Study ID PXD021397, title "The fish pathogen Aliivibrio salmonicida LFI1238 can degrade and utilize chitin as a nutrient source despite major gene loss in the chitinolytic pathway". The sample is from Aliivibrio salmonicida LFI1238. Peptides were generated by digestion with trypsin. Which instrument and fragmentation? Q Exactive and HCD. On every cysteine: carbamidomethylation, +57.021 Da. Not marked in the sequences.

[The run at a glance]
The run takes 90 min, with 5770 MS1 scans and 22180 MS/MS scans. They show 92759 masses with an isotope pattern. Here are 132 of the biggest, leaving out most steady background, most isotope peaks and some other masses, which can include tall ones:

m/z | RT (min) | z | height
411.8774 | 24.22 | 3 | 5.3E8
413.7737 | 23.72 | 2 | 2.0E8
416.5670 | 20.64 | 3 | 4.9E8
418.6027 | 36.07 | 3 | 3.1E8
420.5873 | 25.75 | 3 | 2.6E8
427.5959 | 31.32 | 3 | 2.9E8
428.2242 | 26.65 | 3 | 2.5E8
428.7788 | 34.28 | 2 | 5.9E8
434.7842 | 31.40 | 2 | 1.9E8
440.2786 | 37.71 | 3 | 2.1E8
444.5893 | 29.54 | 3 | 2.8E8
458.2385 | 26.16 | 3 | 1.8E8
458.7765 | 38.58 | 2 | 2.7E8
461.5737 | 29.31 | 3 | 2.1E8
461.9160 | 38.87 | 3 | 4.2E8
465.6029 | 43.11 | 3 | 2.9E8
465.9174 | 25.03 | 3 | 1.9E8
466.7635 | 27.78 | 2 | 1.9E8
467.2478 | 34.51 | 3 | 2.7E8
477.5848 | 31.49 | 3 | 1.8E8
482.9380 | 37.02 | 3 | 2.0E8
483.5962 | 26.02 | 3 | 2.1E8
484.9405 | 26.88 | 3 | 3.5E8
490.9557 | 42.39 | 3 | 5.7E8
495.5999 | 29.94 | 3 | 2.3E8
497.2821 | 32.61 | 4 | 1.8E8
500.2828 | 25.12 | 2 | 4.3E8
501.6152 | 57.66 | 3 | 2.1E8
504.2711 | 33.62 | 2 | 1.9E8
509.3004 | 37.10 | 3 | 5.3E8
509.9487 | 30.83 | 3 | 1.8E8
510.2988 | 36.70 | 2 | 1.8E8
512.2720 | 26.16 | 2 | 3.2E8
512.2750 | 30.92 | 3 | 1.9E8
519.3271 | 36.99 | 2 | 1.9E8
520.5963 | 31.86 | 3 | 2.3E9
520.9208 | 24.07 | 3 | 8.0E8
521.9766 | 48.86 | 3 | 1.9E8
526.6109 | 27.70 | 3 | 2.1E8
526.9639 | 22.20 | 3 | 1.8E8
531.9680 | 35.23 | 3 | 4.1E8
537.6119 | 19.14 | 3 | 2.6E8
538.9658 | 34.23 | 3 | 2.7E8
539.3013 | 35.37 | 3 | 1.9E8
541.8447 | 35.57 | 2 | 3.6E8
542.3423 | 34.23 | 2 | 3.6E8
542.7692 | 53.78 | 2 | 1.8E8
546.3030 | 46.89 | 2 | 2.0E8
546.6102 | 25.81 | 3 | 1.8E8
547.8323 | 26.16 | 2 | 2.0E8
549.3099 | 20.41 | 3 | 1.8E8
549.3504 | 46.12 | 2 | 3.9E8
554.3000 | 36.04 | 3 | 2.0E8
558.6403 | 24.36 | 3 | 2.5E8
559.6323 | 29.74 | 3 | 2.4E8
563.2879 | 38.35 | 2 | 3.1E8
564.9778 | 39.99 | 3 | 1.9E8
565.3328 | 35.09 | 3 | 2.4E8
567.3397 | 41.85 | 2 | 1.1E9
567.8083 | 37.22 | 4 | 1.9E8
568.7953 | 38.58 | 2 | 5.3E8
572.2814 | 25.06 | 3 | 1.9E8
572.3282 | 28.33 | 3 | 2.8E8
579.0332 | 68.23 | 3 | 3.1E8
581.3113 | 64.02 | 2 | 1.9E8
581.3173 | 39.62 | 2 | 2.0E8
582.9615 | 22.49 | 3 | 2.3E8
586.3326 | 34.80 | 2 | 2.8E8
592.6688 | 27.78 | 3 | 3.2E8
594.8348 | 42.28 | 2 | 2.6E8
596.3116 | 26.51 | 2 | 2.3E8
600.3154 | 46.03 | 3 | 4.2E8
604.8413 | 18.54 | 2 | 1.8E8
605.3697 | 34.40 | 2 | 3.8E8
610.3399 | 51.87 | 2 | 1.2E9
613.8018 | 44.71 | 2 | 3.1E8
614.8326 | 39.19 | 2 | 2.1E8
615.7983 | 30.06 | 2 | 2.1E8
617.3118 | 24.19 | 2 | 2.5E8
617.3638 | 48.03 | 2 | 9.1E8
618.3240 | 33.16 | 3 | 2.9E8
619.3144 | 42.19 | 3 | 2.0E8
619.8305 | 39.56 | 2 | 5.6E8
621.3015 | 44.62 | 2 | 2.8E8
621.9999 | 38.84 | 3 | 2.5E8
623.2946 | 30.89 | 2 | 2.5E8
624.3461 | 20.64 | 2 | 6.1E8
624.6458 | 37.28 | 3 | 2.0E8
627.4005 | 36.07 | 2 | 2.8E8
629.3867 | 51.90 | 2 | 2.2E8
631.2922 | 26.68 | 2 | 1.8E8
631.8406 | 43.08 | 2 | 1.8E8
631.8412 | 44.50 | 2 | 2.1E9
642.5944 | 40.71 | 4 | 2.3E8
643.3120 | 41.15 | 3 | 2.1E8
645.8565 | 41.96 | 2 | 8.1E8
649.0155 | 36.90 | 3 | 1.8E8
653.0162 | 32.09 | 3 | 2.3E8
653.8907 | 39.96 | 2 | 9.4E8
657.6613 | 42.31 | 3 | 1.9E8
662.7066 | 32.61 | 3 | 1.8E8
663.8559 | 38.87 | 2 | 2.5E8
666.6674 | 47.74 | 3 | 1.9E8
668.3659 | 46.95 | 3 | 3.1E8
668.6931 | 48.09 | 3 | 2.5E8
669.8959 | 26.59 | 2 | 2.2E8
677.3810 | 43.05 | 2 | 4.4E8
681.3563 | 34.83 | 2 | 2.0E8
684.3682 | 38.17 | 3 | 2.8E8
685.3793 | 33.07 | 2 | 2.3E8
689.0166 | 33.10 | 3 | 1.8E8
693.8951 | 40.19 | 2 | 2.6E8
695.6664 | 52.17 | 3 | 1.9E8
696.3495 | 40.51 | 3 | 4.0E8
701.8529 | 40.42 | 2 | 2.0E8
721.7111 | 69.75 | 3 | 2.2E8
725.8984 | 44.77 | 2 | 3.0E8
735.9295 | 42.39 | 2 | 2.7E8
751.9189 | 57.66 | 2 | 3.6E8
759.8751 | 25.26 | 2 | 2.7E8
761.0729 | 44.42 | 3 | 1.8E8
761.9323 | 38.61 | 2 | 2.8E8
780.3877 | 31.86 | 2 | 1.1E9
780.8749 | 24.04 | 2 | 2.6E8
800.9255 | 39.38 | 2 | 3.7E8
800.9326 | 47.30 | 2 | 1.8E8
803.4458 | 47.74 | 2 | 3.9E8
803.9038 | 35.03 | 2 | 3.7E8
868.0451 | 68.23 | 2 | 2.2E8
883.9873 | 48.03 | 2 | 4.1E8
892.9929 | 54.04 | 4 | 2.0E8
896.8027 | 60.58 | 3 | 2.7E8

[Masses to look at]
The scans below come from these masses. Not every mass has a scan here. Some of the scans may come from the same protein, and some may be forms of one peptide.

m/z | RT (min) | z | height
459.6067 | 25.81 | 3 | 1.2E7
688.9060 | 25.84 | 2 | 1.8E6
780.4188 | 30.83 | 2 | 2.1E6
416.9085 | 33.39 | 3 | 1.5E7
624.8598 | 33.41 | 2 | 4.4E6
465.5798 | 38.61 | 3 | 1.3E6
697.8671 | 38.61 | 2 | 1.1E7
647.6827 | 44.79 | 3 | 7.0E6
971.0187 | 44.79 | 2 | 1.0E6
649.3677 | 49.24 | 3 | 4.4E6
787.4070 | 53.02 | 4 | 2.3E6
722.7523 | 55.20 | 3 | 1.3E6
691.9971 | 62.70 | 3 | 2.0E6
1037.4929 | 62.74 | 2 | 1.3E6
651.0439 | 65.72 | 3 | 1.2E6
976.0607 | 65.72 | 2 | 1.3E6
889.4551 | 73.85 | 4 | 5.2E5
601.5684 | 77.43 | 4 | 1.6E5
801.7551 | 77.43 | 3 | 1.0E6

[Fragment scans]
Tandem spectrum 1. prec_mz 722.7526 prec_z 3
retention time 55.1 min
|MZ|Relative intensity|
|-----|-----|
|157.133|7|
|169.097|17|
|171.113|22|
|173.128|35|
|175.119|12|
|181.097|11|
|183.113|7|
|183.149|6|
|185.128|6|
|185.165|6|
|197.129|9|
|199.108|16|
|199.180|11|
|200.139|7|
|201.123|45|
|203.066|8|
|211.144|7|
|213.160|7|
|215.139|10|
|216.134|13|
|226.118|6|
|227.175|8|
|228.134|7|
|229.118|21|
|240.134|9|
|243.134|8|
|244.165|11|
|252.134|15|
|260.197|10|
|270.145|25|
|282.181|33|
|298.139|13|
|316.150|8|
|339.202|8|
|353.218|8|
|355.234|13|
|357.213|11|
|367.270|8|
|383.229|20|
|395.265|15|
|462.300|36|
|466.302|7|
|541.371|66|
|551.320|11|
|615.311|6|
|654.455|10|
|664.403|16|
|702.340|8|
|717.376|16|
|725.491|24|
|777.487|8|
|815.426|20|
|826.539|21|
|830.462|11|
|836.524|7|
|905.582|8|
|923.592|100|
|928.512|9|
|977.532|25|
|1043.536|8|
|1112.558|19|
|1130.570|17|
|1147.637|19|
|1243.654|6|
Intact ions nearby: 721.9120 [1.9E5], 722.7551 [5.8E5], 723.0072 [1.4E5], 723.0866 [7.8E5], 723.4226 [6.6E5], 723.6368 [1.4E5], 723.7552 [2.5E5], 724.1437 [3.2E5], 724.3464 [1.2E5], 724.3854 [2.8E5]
Call: SKIGNDSILDSIPTALPALLK [99%]
From: Nucleoside triphosphate pyrophosphohydrolase (VSAL_I2516, B6EKM0)
Identified fragments:
m/z 923.59: y9
m/z 541.37: y5
m/z 201.12: int. SI
m/z 462.30: y9^2+
m/z 173.13: int. SI-CO
m/z 282.18: int. ALP
m/z 270.15: int. PTA
m/z 725.49: y7
m/z 171.11: int. IG
m/z 826.54: y8
m/z 229.12: int. LD
m/z 815.43: b8
m/z 383.23: int. IPTA
m/z 1112.56: b11-H2O
m/z 169.10: int. PA
m/z 1130.57: b11
m/z 199.11: b2-NH3
m/z 252.13: int. PTA-H2O
m/z 395.27: int. LPAL
m/z 216.13: b2
m/z 298.14: int. DSI-H2O
m/z 551.32: int. PTALPA
m/z 199.18: int. IL-CO
m/z 654.46: y6
m/z 260.20: y2
m/z 928.51: b9
m/z 227.18: int. IL
m/z 905.58: y9-H2O
m/z 1043.54: b10
m/z 353.22: int. ALPA
m/z 316.15: int. DSI
m/z 203.07: int. DS
m/z 702.34: b7
m/z 183.11: int. SI-H2O
m/z 157.13: int. AL-CO
m/z 211.14: int. IP
m/z 185.13: int. AL
m/z 183.15: int. IP-CO
m/z 1243.65: b12
m/z 615.31: b6

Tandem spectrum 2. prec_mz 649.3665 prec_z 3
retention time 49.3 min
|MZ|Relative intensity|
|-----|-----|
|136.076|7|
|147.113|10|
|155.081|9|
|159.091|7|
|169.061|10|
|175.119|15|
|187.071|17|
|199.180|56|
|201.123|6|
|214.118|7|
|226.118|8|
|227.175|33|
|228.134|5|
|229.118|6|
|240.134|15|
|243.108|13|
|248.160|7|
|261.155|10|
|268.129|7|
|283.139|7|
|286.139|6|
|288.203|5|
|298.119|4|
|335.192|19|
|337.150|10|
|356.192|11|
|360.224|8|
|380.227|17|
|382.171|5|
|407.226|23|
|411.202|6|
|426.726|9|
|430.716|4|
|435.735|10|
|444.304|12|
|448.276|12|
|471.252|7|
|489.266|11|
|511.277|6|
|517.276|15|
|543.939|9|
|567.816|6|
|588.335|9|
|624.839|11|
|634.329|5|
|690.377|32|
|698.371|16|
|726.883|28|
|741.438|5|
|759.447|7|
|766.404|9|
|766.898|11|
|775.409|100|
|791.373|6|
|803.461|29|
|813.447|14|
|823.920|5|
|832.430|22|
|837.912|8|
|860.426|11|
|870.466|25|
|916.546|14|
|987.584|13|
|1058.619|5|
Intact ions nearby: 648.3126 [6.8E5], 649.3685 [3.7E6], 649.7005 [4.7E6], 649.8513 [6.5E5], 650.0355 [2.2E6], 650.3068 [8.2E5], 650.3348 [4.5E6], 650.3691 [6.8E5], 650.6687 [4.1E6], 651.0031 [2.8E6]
Call: IIIDSGSTTAALINQLSTK [99%]
From: Glucitol operon repressor (VSAL_I2823, B6EN89)
Identified fragments:
m/z 199.18: a2
m/z 227.18: b2
m/z 690.38: y6
m/z 803.46: y7
m/z 335.19: y3
m/z 916.55: y8
m/z 987.58: y9
m/z 448.28: y4
m/z 356.19: int. INQ
m/z 147.11: y1
m/z 248.16: y2
m/z 1058.62: y10

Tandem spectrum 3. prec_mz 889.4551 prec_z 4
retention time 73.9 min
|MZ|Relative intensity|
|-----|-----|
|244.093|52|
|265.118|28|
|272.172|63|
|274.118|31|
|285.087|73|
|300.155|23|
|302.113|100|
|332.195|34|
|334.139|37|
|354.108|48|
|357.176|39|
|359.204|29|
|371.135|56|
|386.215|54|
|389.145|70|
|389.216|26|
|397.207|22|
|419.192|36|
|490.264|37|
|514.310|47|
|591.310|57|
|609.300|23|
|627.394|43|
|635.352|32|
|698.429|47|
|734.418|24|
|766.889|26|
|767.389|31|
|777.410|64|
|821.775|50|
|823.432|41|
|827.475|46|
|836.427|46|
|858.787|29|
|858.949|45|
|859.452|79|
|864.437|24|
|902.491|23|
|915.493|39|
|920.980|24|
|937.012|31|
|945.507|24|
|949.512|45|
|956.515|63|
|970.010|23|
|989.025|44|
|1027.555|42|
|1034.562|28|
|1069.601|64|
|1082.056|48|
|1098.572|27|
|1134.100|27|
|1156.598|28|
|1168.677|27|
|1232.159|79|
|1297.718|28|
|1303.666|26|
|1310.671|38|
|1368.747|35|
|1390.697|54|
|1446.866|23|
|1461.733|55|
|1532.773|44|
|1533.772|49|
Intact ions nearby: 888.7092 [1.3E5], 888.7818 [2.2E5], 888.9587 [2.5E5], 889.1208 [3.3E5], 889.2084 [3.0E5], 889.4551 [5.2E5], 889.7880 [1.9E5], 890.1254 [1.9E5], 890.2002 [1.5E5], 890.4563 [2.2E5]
Call: VGFDWN[+0.9840]ELQPVAEKVNEEVAEVLEEAIKNPR with an M+2 precursor [55%] / VGFDWNELQPVAEKVNEEVAEVLEEAIKNPR with an M+3 precursor [20%] / VGFDWNELQ[+0.9840]PVAEKVNEEVAEVLEEAIKNPR with an M+2 precursor [15%]
From: Nucleoside triphosphate pyrophosphohydrolase (VSAL_I2516, B6EKM0)
Identified fragments for the first candidate:
m/z 1232.16: y22^2+
m/z 1069.60: y9
m/z 956.52: y8
m/z 272.17: y2
m/z 386.22: y3
m/z 821.78: y22^3+
m/z 514.31: y4
m/z 698.43: y6
m/z 827.48: y7
m/z 627.39: y5
m/z 419.19: b4
m/z 1368.75: y12
m/z 1297.72: y11
m/z 1098.57: y19^2+
m/z 1134.10: y20^2+
m/z 1168.68: y10
m/z 734.42: y13^2+
m/z 300.16: int. VAE
m/z 970.01: y17^2+
m/z 397.21: int. PVAE

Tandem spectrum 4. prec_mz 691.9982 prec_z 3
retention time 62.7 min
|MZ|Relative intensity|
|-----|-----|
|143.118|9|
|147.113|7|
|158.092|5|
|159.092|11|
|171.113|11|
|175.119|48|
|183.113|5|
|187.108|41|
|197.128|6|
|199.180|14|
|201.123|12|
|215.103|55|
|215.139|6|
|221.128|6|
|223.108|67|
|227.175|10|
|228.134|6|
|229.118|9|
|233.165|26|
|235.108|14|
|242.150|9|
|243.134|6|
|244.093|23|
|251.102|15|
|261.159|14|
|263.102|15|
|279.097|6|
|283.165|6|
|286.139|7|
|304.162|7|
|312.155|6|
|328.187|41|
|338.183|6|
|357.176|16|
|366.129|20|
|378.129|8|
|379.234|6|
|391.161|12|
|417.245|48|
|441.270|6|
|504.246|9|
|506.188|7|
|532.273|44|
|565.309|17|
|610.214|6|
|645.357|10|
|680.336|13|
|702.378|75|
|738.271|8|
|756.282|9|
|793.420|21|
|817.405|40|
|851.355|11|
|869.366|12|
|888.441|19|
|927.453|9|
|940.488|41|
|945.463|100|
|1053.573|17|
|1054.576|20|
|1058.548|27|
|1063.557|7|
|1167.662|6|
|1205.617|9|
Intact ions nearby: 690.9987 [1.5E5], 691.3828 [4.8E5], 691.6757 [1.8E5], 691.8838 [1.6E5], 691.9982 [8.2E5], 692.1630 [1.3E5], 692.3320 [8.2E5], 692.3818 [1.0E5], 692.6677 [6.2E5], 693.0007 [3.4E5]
Call: SYDFDQLFIGADGIDLER [99%]
From: Glucitol operon repressor (VSAL_I2823, B6EN89)
Identified fragments:
m/z 945.46: y9
m/z 702.38: y6
m/z 223.11: a2
m/z 175.12: y1
m/z 417.25: y3
m/z 532.27: y4
m/z 817.41: y7
m/z 1058.55: y10
m/z 233.17: int. LF-CO
m/z 244.09: int. DQ
m/z 366.13: b3
m/z 888.44: y8
m/z 357.18: int. DQL
m/z 263.10: int. DF
m/z 251.10: b2
m/z 261.16: int. LF
m/z 235.11: int. DF-CO
m/z 201.12: int. ID-CO
m/z 869.37: b7
m/z 391.16: int. FDQ
m/z 171.11: int. IG
m/z 851.36: b7-H2O
m/z 645.36: y5
m/z 927.45: y9-H2O
m/z 756.28: b6
m/z 1205.62: y11
m/z 229.12: int. ID
m/z 143.12: int. IG-CO
m/z 242.15: int. QL
m/z 504.25: int. FDQL
m/z 378.13: int. DFD
m/z 738.27: b6-H2O
m/z 304.16: y2
m/z 506.19: int. DFDQ
m/z 286.14: int. DGI
m/z 243.13: int. LE
m/z 610.21: b5-H2O
m/z 279.10: int. YD
m/z 215.14: int. LE-CO
m/z 158.09: y1-NH3
Apparently also in the isolation window: DVLLFIDNIYR/2 at m/z 690.88, with b2 215.10, b3 328.19, y2 338.18, b4 441.27, y4 565.31, y5 680.34, y6 793.42, y7 940.49, y8 1053.57

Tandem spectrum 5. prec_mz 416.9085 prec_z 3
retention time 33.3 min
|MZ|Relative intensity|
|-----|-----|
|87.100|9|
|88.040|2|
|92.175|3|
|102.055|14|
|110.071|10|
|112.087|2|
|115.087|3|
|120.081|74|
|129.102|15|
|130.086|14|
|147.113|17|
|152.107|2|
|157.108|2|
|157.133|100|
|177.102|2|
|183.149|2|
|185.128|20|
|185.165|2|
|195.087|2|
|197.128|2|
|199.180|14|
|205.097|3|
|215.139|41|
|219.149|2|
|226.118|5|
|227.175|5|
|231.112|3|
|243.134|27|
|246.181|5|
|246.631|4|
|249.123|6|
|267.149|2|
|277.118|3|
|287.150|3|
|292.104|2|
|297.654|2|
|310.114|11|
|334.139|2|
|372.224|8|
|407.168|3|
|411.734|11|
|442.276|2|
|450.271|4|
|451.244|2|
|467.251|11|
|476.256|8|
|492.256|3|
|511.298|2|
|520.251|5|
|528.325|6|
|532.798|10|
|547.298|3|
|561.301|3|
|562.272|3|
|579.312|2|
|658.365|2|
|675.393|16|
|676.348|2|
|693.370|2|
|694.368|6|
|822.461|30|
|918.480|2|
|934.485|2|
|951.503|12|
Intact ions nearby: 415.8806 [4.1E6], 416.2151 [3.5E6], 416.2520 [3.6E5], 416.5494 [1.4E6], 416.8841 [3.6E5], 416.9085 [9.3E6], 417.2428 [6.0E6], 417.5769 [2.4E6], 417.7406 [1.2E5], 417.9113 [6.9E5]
Call: ALLEFFRPQK [99%]
From: Cell division topological specificity factor (minE, B6EIV6)
Identified fragments:
m/z 157.13: a2
m/z 120.08: imm. F
m/z 215.14: int. LE-CO
m/z 822.46: y6
m/z 243.13: int. LE
m/z 185.13: b2
m/z 147.11: y1
m/z 675.39: y5
m/z 129.10: y1-H2O
m/z 130.09: y1-NH3
m/z 102.06: imm. E
m/z 199.18: int. LL-CO
m/z 951.50: y7
m/z 411.73: y6^2+
m/z 467.25: y7-H2O^2+
m/z 532.80: y8^2+
m/z 476.26: y7^2+
m/z 372.22: y3
m/z 249.12: int. EF-CO
m/z 528.33: y4
m/z 226.12: int. PQ
m/z 227.18: int. LL
m/z 277.12: int. EF
m/z 451.24: int. FFR
m/z 112.09: imm. R-NH3
m/z 511.30: y4-NH3
m/z 658.37: y5-NH3
m/z 934.49: y7-NH3
Apparently also in the isolation window: DGHPLFEGFVK/3 at m/z 415.88, with y2 246.18, b3 310.11, b4 407.17, y4 450.27, b5 520.25, y5 579.31

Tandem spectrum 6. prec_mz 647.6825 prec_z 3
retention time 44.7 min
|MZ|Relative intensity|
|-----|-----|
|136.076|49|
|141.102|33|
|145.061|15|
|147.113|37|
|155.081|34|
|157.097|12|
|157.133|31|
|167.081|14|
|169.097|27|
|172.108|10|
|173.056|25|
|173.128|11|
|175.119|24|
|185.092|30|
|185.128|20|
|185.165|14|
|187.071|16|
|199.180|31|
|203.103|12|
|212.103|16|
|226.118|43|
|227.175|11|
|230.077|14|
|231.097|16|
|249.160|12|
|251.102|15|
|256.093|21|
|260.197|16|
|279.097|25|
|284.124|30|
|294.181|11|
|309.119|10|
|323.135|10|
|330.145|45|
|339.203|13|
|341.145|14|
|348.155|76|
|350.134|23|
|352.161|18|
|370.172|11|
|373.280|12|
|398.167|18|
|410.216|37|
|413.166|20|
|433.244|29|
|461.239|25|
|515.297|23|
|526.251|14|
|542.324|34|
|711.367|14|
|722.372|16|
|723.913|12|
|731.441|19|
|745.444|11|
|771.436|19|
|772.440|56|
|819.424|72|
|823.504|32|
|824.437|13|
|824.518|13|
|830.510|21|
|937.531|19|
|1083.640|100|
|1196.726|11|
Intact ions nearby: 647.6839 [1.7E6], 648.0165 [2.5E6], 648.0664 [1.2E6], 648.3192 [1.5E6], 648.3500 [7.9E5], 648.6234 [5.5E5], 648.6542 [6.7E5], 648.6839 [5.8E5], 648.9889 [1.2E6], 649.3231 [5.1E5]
Call: N[+0.9840]GGPAPSYLPQLKEDILK [98%]
From: Cell division topological specificity factor (minE, B6EIV6)
Identified fragments:
m/z 1083.64: y9
m/z 348.16: int. PSY
m/z 772.44: y13^2+
m/z 136.08: imm. Y
m/z 330.15: int. PSY-H2O
m/z 226.12: int. GPA
m/z 147.11: y1
m/z 542.32: y9^2+
m/z 173.06: b2
m/z 461.24: int. PSYL
m/z 398.17: b5
m/z 212.10: int. GGP
m/z 260.20: y2
m/z 145.06: a2
m/z 711.37: int. PQLKED
m/z 230.08: b3
m/z 339.20: int. LPQ
m/z 373.28: y3
m/z 723.91: y12^2+
m/z 370.17: a5
m/z 1196.73: y10
m/z 745.44: y6
m/z 309.12: b4-H2O

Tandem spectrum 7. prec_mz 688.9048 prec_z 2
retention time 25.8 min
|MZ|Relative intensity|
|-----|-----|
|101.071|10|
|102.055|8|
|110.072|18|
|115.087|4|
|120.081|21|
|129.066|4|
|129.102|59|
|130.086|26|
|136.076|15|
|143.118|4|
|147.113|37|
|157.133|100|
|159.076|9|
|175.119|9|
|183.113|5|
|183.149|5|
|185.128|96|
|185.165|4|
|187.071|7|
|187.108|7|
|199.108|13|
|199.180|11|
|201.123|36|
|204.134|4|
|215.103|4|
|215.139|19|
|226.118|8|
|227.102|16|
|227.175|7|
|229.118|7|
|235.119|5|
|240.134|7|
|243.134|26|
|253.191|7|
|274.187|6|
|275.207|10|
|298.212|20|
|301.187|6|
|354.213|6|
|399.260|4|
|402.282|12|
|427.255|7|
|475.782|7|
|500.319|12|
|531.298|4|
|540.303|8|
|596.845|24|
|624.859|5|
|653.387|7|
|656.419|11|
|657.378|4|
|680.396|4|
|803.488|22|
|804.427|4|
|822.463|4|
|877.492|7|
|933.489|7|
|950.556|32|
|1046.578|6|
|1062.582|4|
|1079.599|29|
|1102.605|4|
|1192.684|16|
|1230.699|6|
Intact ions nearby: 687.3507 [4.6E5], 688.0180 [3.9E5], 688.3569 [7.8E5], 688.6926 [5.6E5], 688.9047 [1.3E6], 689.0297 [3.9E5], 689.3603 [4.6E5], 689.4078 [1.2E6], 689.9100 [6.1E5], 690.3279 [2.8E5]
Against scan 5, this peptide measures about 128.09 Da heavier. Shared peaks include scan 5's b2 and y1. Shifted by that mass, divided by the ion's charge: scan 5's y3 to 500.32 (y4 here), y4 to 656.42 (y5 here), y5 to 803.49 (y6 here), y6 to 950.56 (y7 here), y6^2+ to 475.78 (y7^2+ here).
Call: ALLEFFRPQKK [99%]
From: Cell division topological specificity factor (minE, B6EIV6)
Identified fragments:
m/z 157.13: a2
m/z 185.13: b2
m/z 129.10: y1-H2O
m/z 147.11: y1
m/z 950.56: y7
m/z 1079.60: y8
m/z 130.09: y1-NH3
m/z 243.13: int. LE
m/z 596.85: y9^2+
m/z 803.49: y6
m/z 120.08: imm. F
m/z 298.21: b3
m/z 215.14: int. LE-CO
m/z 1192.68: y9
m/z 500.32: y4
m/z 199.18: int. LL-CO
m/z 656.42: y5
m/z 275.21: y2
m/z 101.07: imm. Q
m/z 226.12: int. PQ
m/z 102.06: imm. E
m/z 540.30: y8^2+
m/z 227.18: int. LL
m/z 475.78: y7^2+
m/z 877.49: b7
m/z 653.39: y10^2+
m/z 427.26: b4
m/z 354.21: int. PQK
m/z 1230.70: b10
m/z 680.40: parent-NH3^2+
m/z 1102.61: b9
m/z 1062.58: y8-NH3
m/z 399.26: a4
m/z 531.30: y8-H2O^2+

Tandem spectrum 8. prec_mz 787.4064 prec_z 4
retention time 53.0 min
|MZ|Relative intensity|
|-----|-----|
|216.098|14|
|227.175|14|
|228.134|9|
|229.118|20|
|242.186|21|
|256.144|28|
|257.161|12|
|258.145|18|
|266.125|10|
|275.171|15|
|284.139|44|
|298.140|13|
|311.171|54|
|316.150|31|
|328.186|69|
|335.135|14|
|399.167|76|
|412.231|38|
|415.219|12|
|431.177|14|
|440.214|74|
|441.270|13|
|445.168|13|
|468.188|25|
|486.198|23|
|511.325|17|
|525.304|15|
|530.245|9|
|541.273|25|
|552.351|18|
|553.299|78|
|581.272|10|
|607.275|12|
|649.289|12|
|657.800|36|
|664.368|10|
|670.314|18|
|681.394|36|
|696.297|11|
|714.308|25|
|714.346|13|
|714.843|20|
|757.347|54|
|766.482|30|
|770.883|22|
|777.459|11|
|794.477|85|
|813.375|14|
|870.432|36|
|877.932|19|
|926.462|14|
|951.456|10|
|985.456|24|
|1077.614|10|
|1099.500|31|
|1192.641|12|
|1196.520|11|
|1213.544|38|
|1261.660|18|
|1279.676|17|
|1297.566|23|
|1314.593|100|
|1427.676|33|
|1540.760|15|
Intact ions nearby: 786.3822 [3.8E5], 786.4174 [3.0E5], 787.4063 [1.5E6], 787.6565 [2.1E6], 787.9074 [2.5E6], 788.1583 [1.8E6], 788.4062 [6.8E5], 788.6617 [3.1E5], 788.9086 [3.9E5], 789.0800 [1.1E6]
Call: KIPNVELPWDSIDVLITNNDLSEEHQK [99%]
From: Glucitol operon repressor (VSAL_I2823, B6EN89)
Identified fragments:
m/z 1314.59: y11
m/z 794.48: b7
m/z 553.30: int. PNVEL
m/z 399.17: int. PWD
m/z 440.21: int. PNVE
m/z 328.19: int. IDV
m/z 757.35: y6
m/z 311.17: int. PNV
m/z 284.14: int. PW
m/z 412.23: y3
m/z 1213.54: y10
m/z 681.39: b6
m/z 870.43: y7
m/z 657.80: y11^2+
m/z 1427.68: y12
m/z 1099.50: y9
m/z 316.15: int. DSI
m/z 766.48: a7
m/z 256.14: int. PW-CO
m/z 541.27: y4
m/z 714.31: int. PWDSID
m/z 985.46: y8
m/z 1297.57: y11-NH3
m/z 486.20: int. PWDS
m/z 770.88: y13^2+
m/z 242.19: b2
m/z 714.84: y12^2+ isotope
m/z 229.12: int. VE
m/z 877.93: y15^2+
m/z 258.15: y2-NH3
m/z 1261.66: b11-H2O
m/z 670.31: y5
m/z 552.35: b5
m/z 1279.68: b11
m/z 1540.76: y13
m/z 275.17: y2
m/z 227.18: int. LI
m/z 431.18: int. DSID
m/z 216.10: int. TN
m/z 714.35: y12^2+
m/z 441.27: int. IDVL
m/z 298.14: int. DSI-H2O
m/z 445.17: int. TNND
m/z 607.28: y10^2+
m/z 415.22: int. SIDV
m/z 257.16: y2-H2O
m/z 649.29: y11-NH3^2+
m/z 1192.64: b10
m/z 1196.52: y10-NH3
m/z 266.13: int. HQ
m/z 664.37: b6-NH3
m/z 1077.61: b9

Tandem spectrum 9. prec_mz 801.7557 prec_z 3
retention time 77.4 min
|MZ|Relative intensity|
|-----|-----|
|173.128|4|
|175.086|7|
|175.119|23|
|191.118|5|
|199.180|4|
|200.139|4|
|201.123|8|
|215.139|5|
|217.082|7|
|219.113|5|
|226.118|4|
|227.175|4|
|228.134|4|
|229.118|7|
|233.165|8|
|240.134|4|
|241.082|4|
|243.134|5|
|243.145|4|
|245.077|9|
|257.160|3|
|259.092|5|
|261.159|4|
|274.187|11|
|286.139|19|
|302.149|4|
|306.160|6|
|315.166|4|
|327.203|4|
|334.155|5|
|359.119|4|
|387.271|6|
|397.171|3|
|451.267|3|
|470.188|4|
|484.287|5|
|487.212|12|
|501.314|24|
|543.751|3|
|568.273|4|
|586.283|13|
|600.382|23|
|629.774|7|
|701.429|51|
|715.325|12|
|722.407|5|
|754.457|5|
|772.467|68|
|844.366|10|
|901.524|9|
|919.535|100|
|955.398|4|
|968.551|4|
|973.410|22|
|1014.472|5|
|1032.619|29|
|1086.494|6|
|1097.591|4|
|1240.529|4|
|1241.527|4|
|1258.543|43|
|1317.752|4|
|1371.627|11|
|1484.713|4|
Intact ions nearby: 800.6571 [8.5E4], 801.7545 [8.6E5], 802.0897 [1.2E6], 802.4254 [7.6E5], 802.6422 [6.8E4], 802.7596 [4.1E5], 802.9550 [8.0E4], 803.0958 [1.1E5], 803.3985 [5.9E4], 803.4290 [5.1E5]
Call: DENKVEEELGDLLFATVNLVR [99%]
From: Nucleoside triphosphate pyrophosphohydrolase (VSAL_I2516, B6EKM0)
Identified fragments:
m/z 919.54: y8
m/z 772.47: y7
m/z 701.43: y6
m/z 1258.54: b11
m/z 1032.62: y9
m/z 501.31: y4
m/z 175.12: y1
m/z 600.38: y5
m/z 973.41: b8
m/z 286.14: int. LGD
m/z 586.28: b5
m/z 715.33: b6
m/z 487.21: b4
m/z 274.19: y2
m/z 1371.63: b12
m/z 844.37: b7
m/z 245.08: b2
m/z 901.52: y8-H2O
m/z 201.12: int. TV
m/z 233.17: int. LF-CO
m/z 217.08: a2
m/z 629.77: b11^2+
m/z 229.12: int. VE
m/z 1086.49: b9
m/z 387.27: y3
m/z 259.09: int. EE
m/z 215.14: int. EL-CO
m/z 754.46: y7-H2O
m/z 219.11: int. FA
m/z 191.12: int. FA-CO
m/z 243.13: int. EL
m/z 484.29: y4-NH3
m/z 228.13: int. NL
m/z 261.16: int. LF
m/z 199.18: int. LL-CO
m/z 359.12: b3
m/z 568.27: b5-H2O
m/z 1317.75: y12
m/z 327.20: int. VNL
m/z 243.15: int. NK
m/z 227.18: int. LL
m/z 200.14: int. NL-CO
m/z 1484.71: b13
m/z 1241.53: b11-NH3
m/z 173.13: int. TV-CO
m/z 1240.53: b11-H2O
m/z 470.19: b4-NH3
m/z 315.17: int. TVN
m/z 955.40: b8-H2O
m/z 241.08: int. EE-H2O
m/z 543.75: b9^2+
m/z 257.16: y2-NH3
m/z 451.27: y8-H2O^2+

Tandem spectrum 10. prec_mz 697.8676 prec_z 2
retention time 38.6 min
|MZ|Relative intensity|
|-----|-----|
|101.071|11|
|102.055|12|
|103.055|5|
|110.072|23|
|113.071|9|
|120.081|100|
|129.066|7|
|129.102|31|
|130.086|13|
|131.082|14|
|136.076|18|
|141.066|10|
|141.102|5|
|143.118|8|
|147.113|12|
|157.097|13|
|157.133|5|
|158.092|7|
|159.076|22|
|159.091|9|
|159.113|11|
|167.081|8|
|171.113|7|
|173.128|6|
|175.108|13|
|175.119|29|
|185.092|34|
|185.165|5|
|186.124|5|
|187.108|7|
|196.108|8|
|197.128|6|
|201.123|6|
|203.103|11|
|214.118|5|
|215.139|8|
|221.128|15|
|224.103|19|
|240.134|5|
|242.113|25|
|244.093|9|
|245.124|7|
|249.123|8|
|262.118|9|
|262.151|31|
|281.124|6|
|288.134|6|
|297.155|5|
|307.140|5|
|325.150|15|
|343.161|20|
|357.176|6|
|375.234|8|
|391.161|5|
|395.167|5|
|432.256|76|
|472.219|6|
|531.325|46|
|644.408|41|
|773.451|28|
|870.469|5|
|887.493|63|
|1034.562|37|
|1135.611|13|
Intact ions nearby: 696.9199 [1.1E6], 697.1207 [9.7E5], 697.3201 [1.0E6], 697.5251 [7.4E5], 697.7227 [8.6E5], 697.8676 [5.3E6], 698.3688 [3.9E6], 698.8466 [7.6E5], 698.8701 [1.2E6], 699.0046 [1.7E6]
Call: GTTTFNELVGLSR [99%]
From: Glucitol operon repressor (VSAL_I2823, B6EN89)
Identified fragments:
m/z 120.08: imm. F
m/z 432.26: y4
m/z 887.49: y8
m/z 531.33: y5
m/z 644.41: y6
m/z 1034.56: y9
m/z 185.09: int. TT-H2O
m/z 262.15: y2
m/z 129.10: int. VG-CO
m/z 175.12: y1
m/z 773.45: y7
m/z 242.11: b3-H2O
m/z 159.08: b2
m/z 343.16: b4-H2O
m/z 221.13: int. TF-CO
m/z 131.08: a2
m/z 157.10: int. VG
m/z 175.11: int. TT-CO
m/z 1135.61: y10
m/z 102.06: imm. E
m/z 203.10: int. TT
m/z 141.07: b2-H2O
m/z 262.12: int. FN
m/z 244.09: int. NE
m/z 375.23: y3
m/z 143.12: int. GL-CO
m/z 249.12: int. TF
m/z 245.12: y2-NH3
m/z 171.11: int. GL
m/z 158.09: y1-NH3
m/z 357.18: int. NEL
m/z 201.12: int. LS
m/z 173.13: int. LS-CO
m/z 870.47: y8-NH3
m/z 391.16: int. FNE

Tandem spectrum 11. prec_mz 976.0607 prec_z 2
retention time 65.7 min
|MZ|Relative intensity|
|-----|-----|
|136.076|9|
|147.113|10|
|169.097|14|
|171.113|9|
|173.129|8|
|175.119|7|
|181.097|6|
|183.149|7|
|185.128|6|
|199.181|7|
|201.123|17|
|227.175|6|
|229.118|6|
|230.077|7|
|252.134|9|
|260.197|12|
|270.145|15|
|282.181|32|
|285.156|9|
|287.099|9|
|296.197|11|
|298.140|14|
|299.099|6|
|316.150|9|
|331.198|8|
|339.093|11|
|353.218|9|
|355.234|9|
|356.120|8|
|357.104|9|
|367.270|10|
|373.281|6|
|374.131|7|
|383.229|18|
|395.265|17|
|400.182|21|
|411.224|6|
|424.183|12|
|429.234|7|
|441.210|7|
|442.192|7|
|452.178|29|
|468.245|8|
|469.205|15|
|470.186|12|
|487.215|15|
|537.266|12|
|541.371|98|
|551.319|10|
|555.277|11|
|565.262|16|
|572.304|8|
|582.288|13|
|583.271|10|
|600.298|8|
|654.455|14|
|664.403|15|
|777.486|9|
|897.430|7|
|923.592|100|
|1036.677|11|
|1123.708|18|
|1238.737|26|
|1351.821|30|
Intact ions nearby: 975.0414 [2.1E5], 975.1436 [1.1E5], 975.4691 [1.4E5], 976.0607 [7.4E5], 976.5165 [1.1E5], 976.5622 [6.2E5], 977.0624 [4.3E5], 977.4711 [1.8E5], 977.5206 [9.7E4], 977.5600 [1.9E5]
Compared with scan 1, the neutral mass is about 215.13 Da lighter. Recurring here: scan 1's y2, y5, y6 and y9. Moved by the same mass: that scan's b6 to 400.18 (b4 here), b7 to 487.22 (b5 here), b8 to 600.30 (b6 here).
Call: IGNDSILDSIPTALPALLK [99%]
From: Nucleoside triphosphate pyrophosphohydrolase (VSAL_I2516, B6EKM0)
Identified fragments:
m/z 923.59: y9
m/z 541.37: y5
m/z 282.18: int. ALP
m/z 1351.82: y13
m/z 1238.74: y12
m/z 400.18: b4
m/z 383.23: int. IPTA
m/z 1123.71: y11
m/z 201.12: int. SI
m/z 395.27: int. LPAL
m/z 487.22: b5
m/z 469.21: b5-H2O
m/z 270.15: int. PTA
m/z 298.14: int. DSI-H2O
m/z 169.10: int. PA
m/z 654.46: y6
m/z 582.29: b6-H2O
m/z 260.20: y2
m/z 470.19: b5-NH3
m/z 1036.68: y10
m/z 583.27: b6-NH3
m/z 147.11: y1
m/z 551.32: int. PTALPA
m/z 287.10: int. GND
m/z 285.16: b3
m/z 316.15: int. DSI
m/z 252.13: int. PTA-H2O
m/z 171.11: b2
m/z 353.22: int. ALPA
m/z 173.13: int. SI-CO
m/z 600.30: b6
m/z 572.30: a6
m/z 374.13: int. GNDS
m/z 230.08: int. ND
m/z 897.43: b9-H2O
m/z 199.18: int. IL-CO
m/z 429.23: int. DSIL
m/z 229.12: int. LD
m/z 373.28: y3
m/z 227.18: int. IL
m/z 185.13: int. AL

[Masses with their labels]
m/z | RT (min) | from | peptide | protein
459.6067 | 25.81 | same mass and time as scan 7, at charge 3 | ALLEFFRPQKK | minE
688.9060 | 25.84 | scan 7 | ALLEFFRPQKK | minE
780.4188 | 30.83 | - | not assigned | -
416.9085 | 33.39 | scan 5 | ALLEFFRPQK | minE
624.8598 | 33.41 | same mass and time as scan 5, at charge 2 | ALLEFFRPQK | minE
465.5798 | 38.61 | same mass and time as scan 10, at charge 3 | GTTTFNELVGLSR | Glucitol operon repressor (B6EN89)
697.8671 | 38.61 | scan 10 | GTTTFNELVGLSR | Glucitol operon repressor (B6EN89)
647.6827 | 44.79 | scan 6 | N[+0.9840]GGPAPSYLPQLKEDILK | minE
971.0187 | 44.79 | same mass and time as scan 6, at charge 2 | N[+0.9840]GGPAPSYLPQLKEDILK | minE
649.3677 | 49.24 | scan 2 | IIIDSGSTTAALINQLSTK | Glucitol operon repressor (B6EN89)
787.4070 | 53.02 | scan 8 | KIPNVELPWDSIDVLITNNDLSEEHQK | Glucitol operon repressor (B6EN89)
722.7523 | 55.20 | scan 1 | SKIGNDSILDSIPTALPALLK | Nucleoside triphosphate pyrophosphohydrolase (B6EKM0)
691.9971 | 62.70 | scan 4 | SYDFDQLFIGADGIDLER | Glucitol operon repressor (B6EN89)
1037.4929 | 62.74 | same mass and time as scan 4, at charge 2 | SYDFDQLFIGADGIDLER | Glucitol operon repressor (B6EN89)
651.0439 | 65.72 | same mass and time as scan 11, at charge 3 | IGNDSILDSIPTALPALLK | Nucleoside triphosphate pyrophosphohydrolase (B6EKM0)
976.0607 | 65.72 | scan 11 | IGNDSILDSIPTALPALLK | Nucleoside triphosphate pyrophosphohydrolase (B6EKM0)
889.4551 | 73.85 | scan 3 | VGFDWN[+0.9840]ELQPVAEKVNEEVAEVLEEAIKNPR with an M+2 precursor (uncertain) | Nucleoside triphosphate pyrophosphohydrolase (B6EKM0)
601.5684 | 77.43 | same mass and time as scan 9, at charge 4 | DENKVEEELGDLLFATVNLVR | Nucleoside triphosphate pyrophosphohydrolase (B6EKM0)
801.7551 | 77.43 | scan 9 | DENKVEEELGDLLFATVNLVR | Nucleoside triphosphate pyrophosphohydrolase (B6EKM0)

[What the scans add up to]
- Scans 1, 3, 9 and 11: 4 peptides of Nucleoside triphosphate pyrophosphohydrolase (VSAL_I2516, B6EKM0). These scans cover residues 136-156 and 167-218 of its 274 residues.
- Scans 2, 4, 8 and 10: 4 peptides of Glucitol operon repressor (VSAL_I2823, B6EN89). These scans cover residues 96-114, 164-194 and 215-241 of its 254 residues.
- Scans 5, 6 and 7: 3 peptides of Cell division topological specificity factor (minE, B6EIV6). These scans cover residues 2-12 and 31-48 of its 86 residues.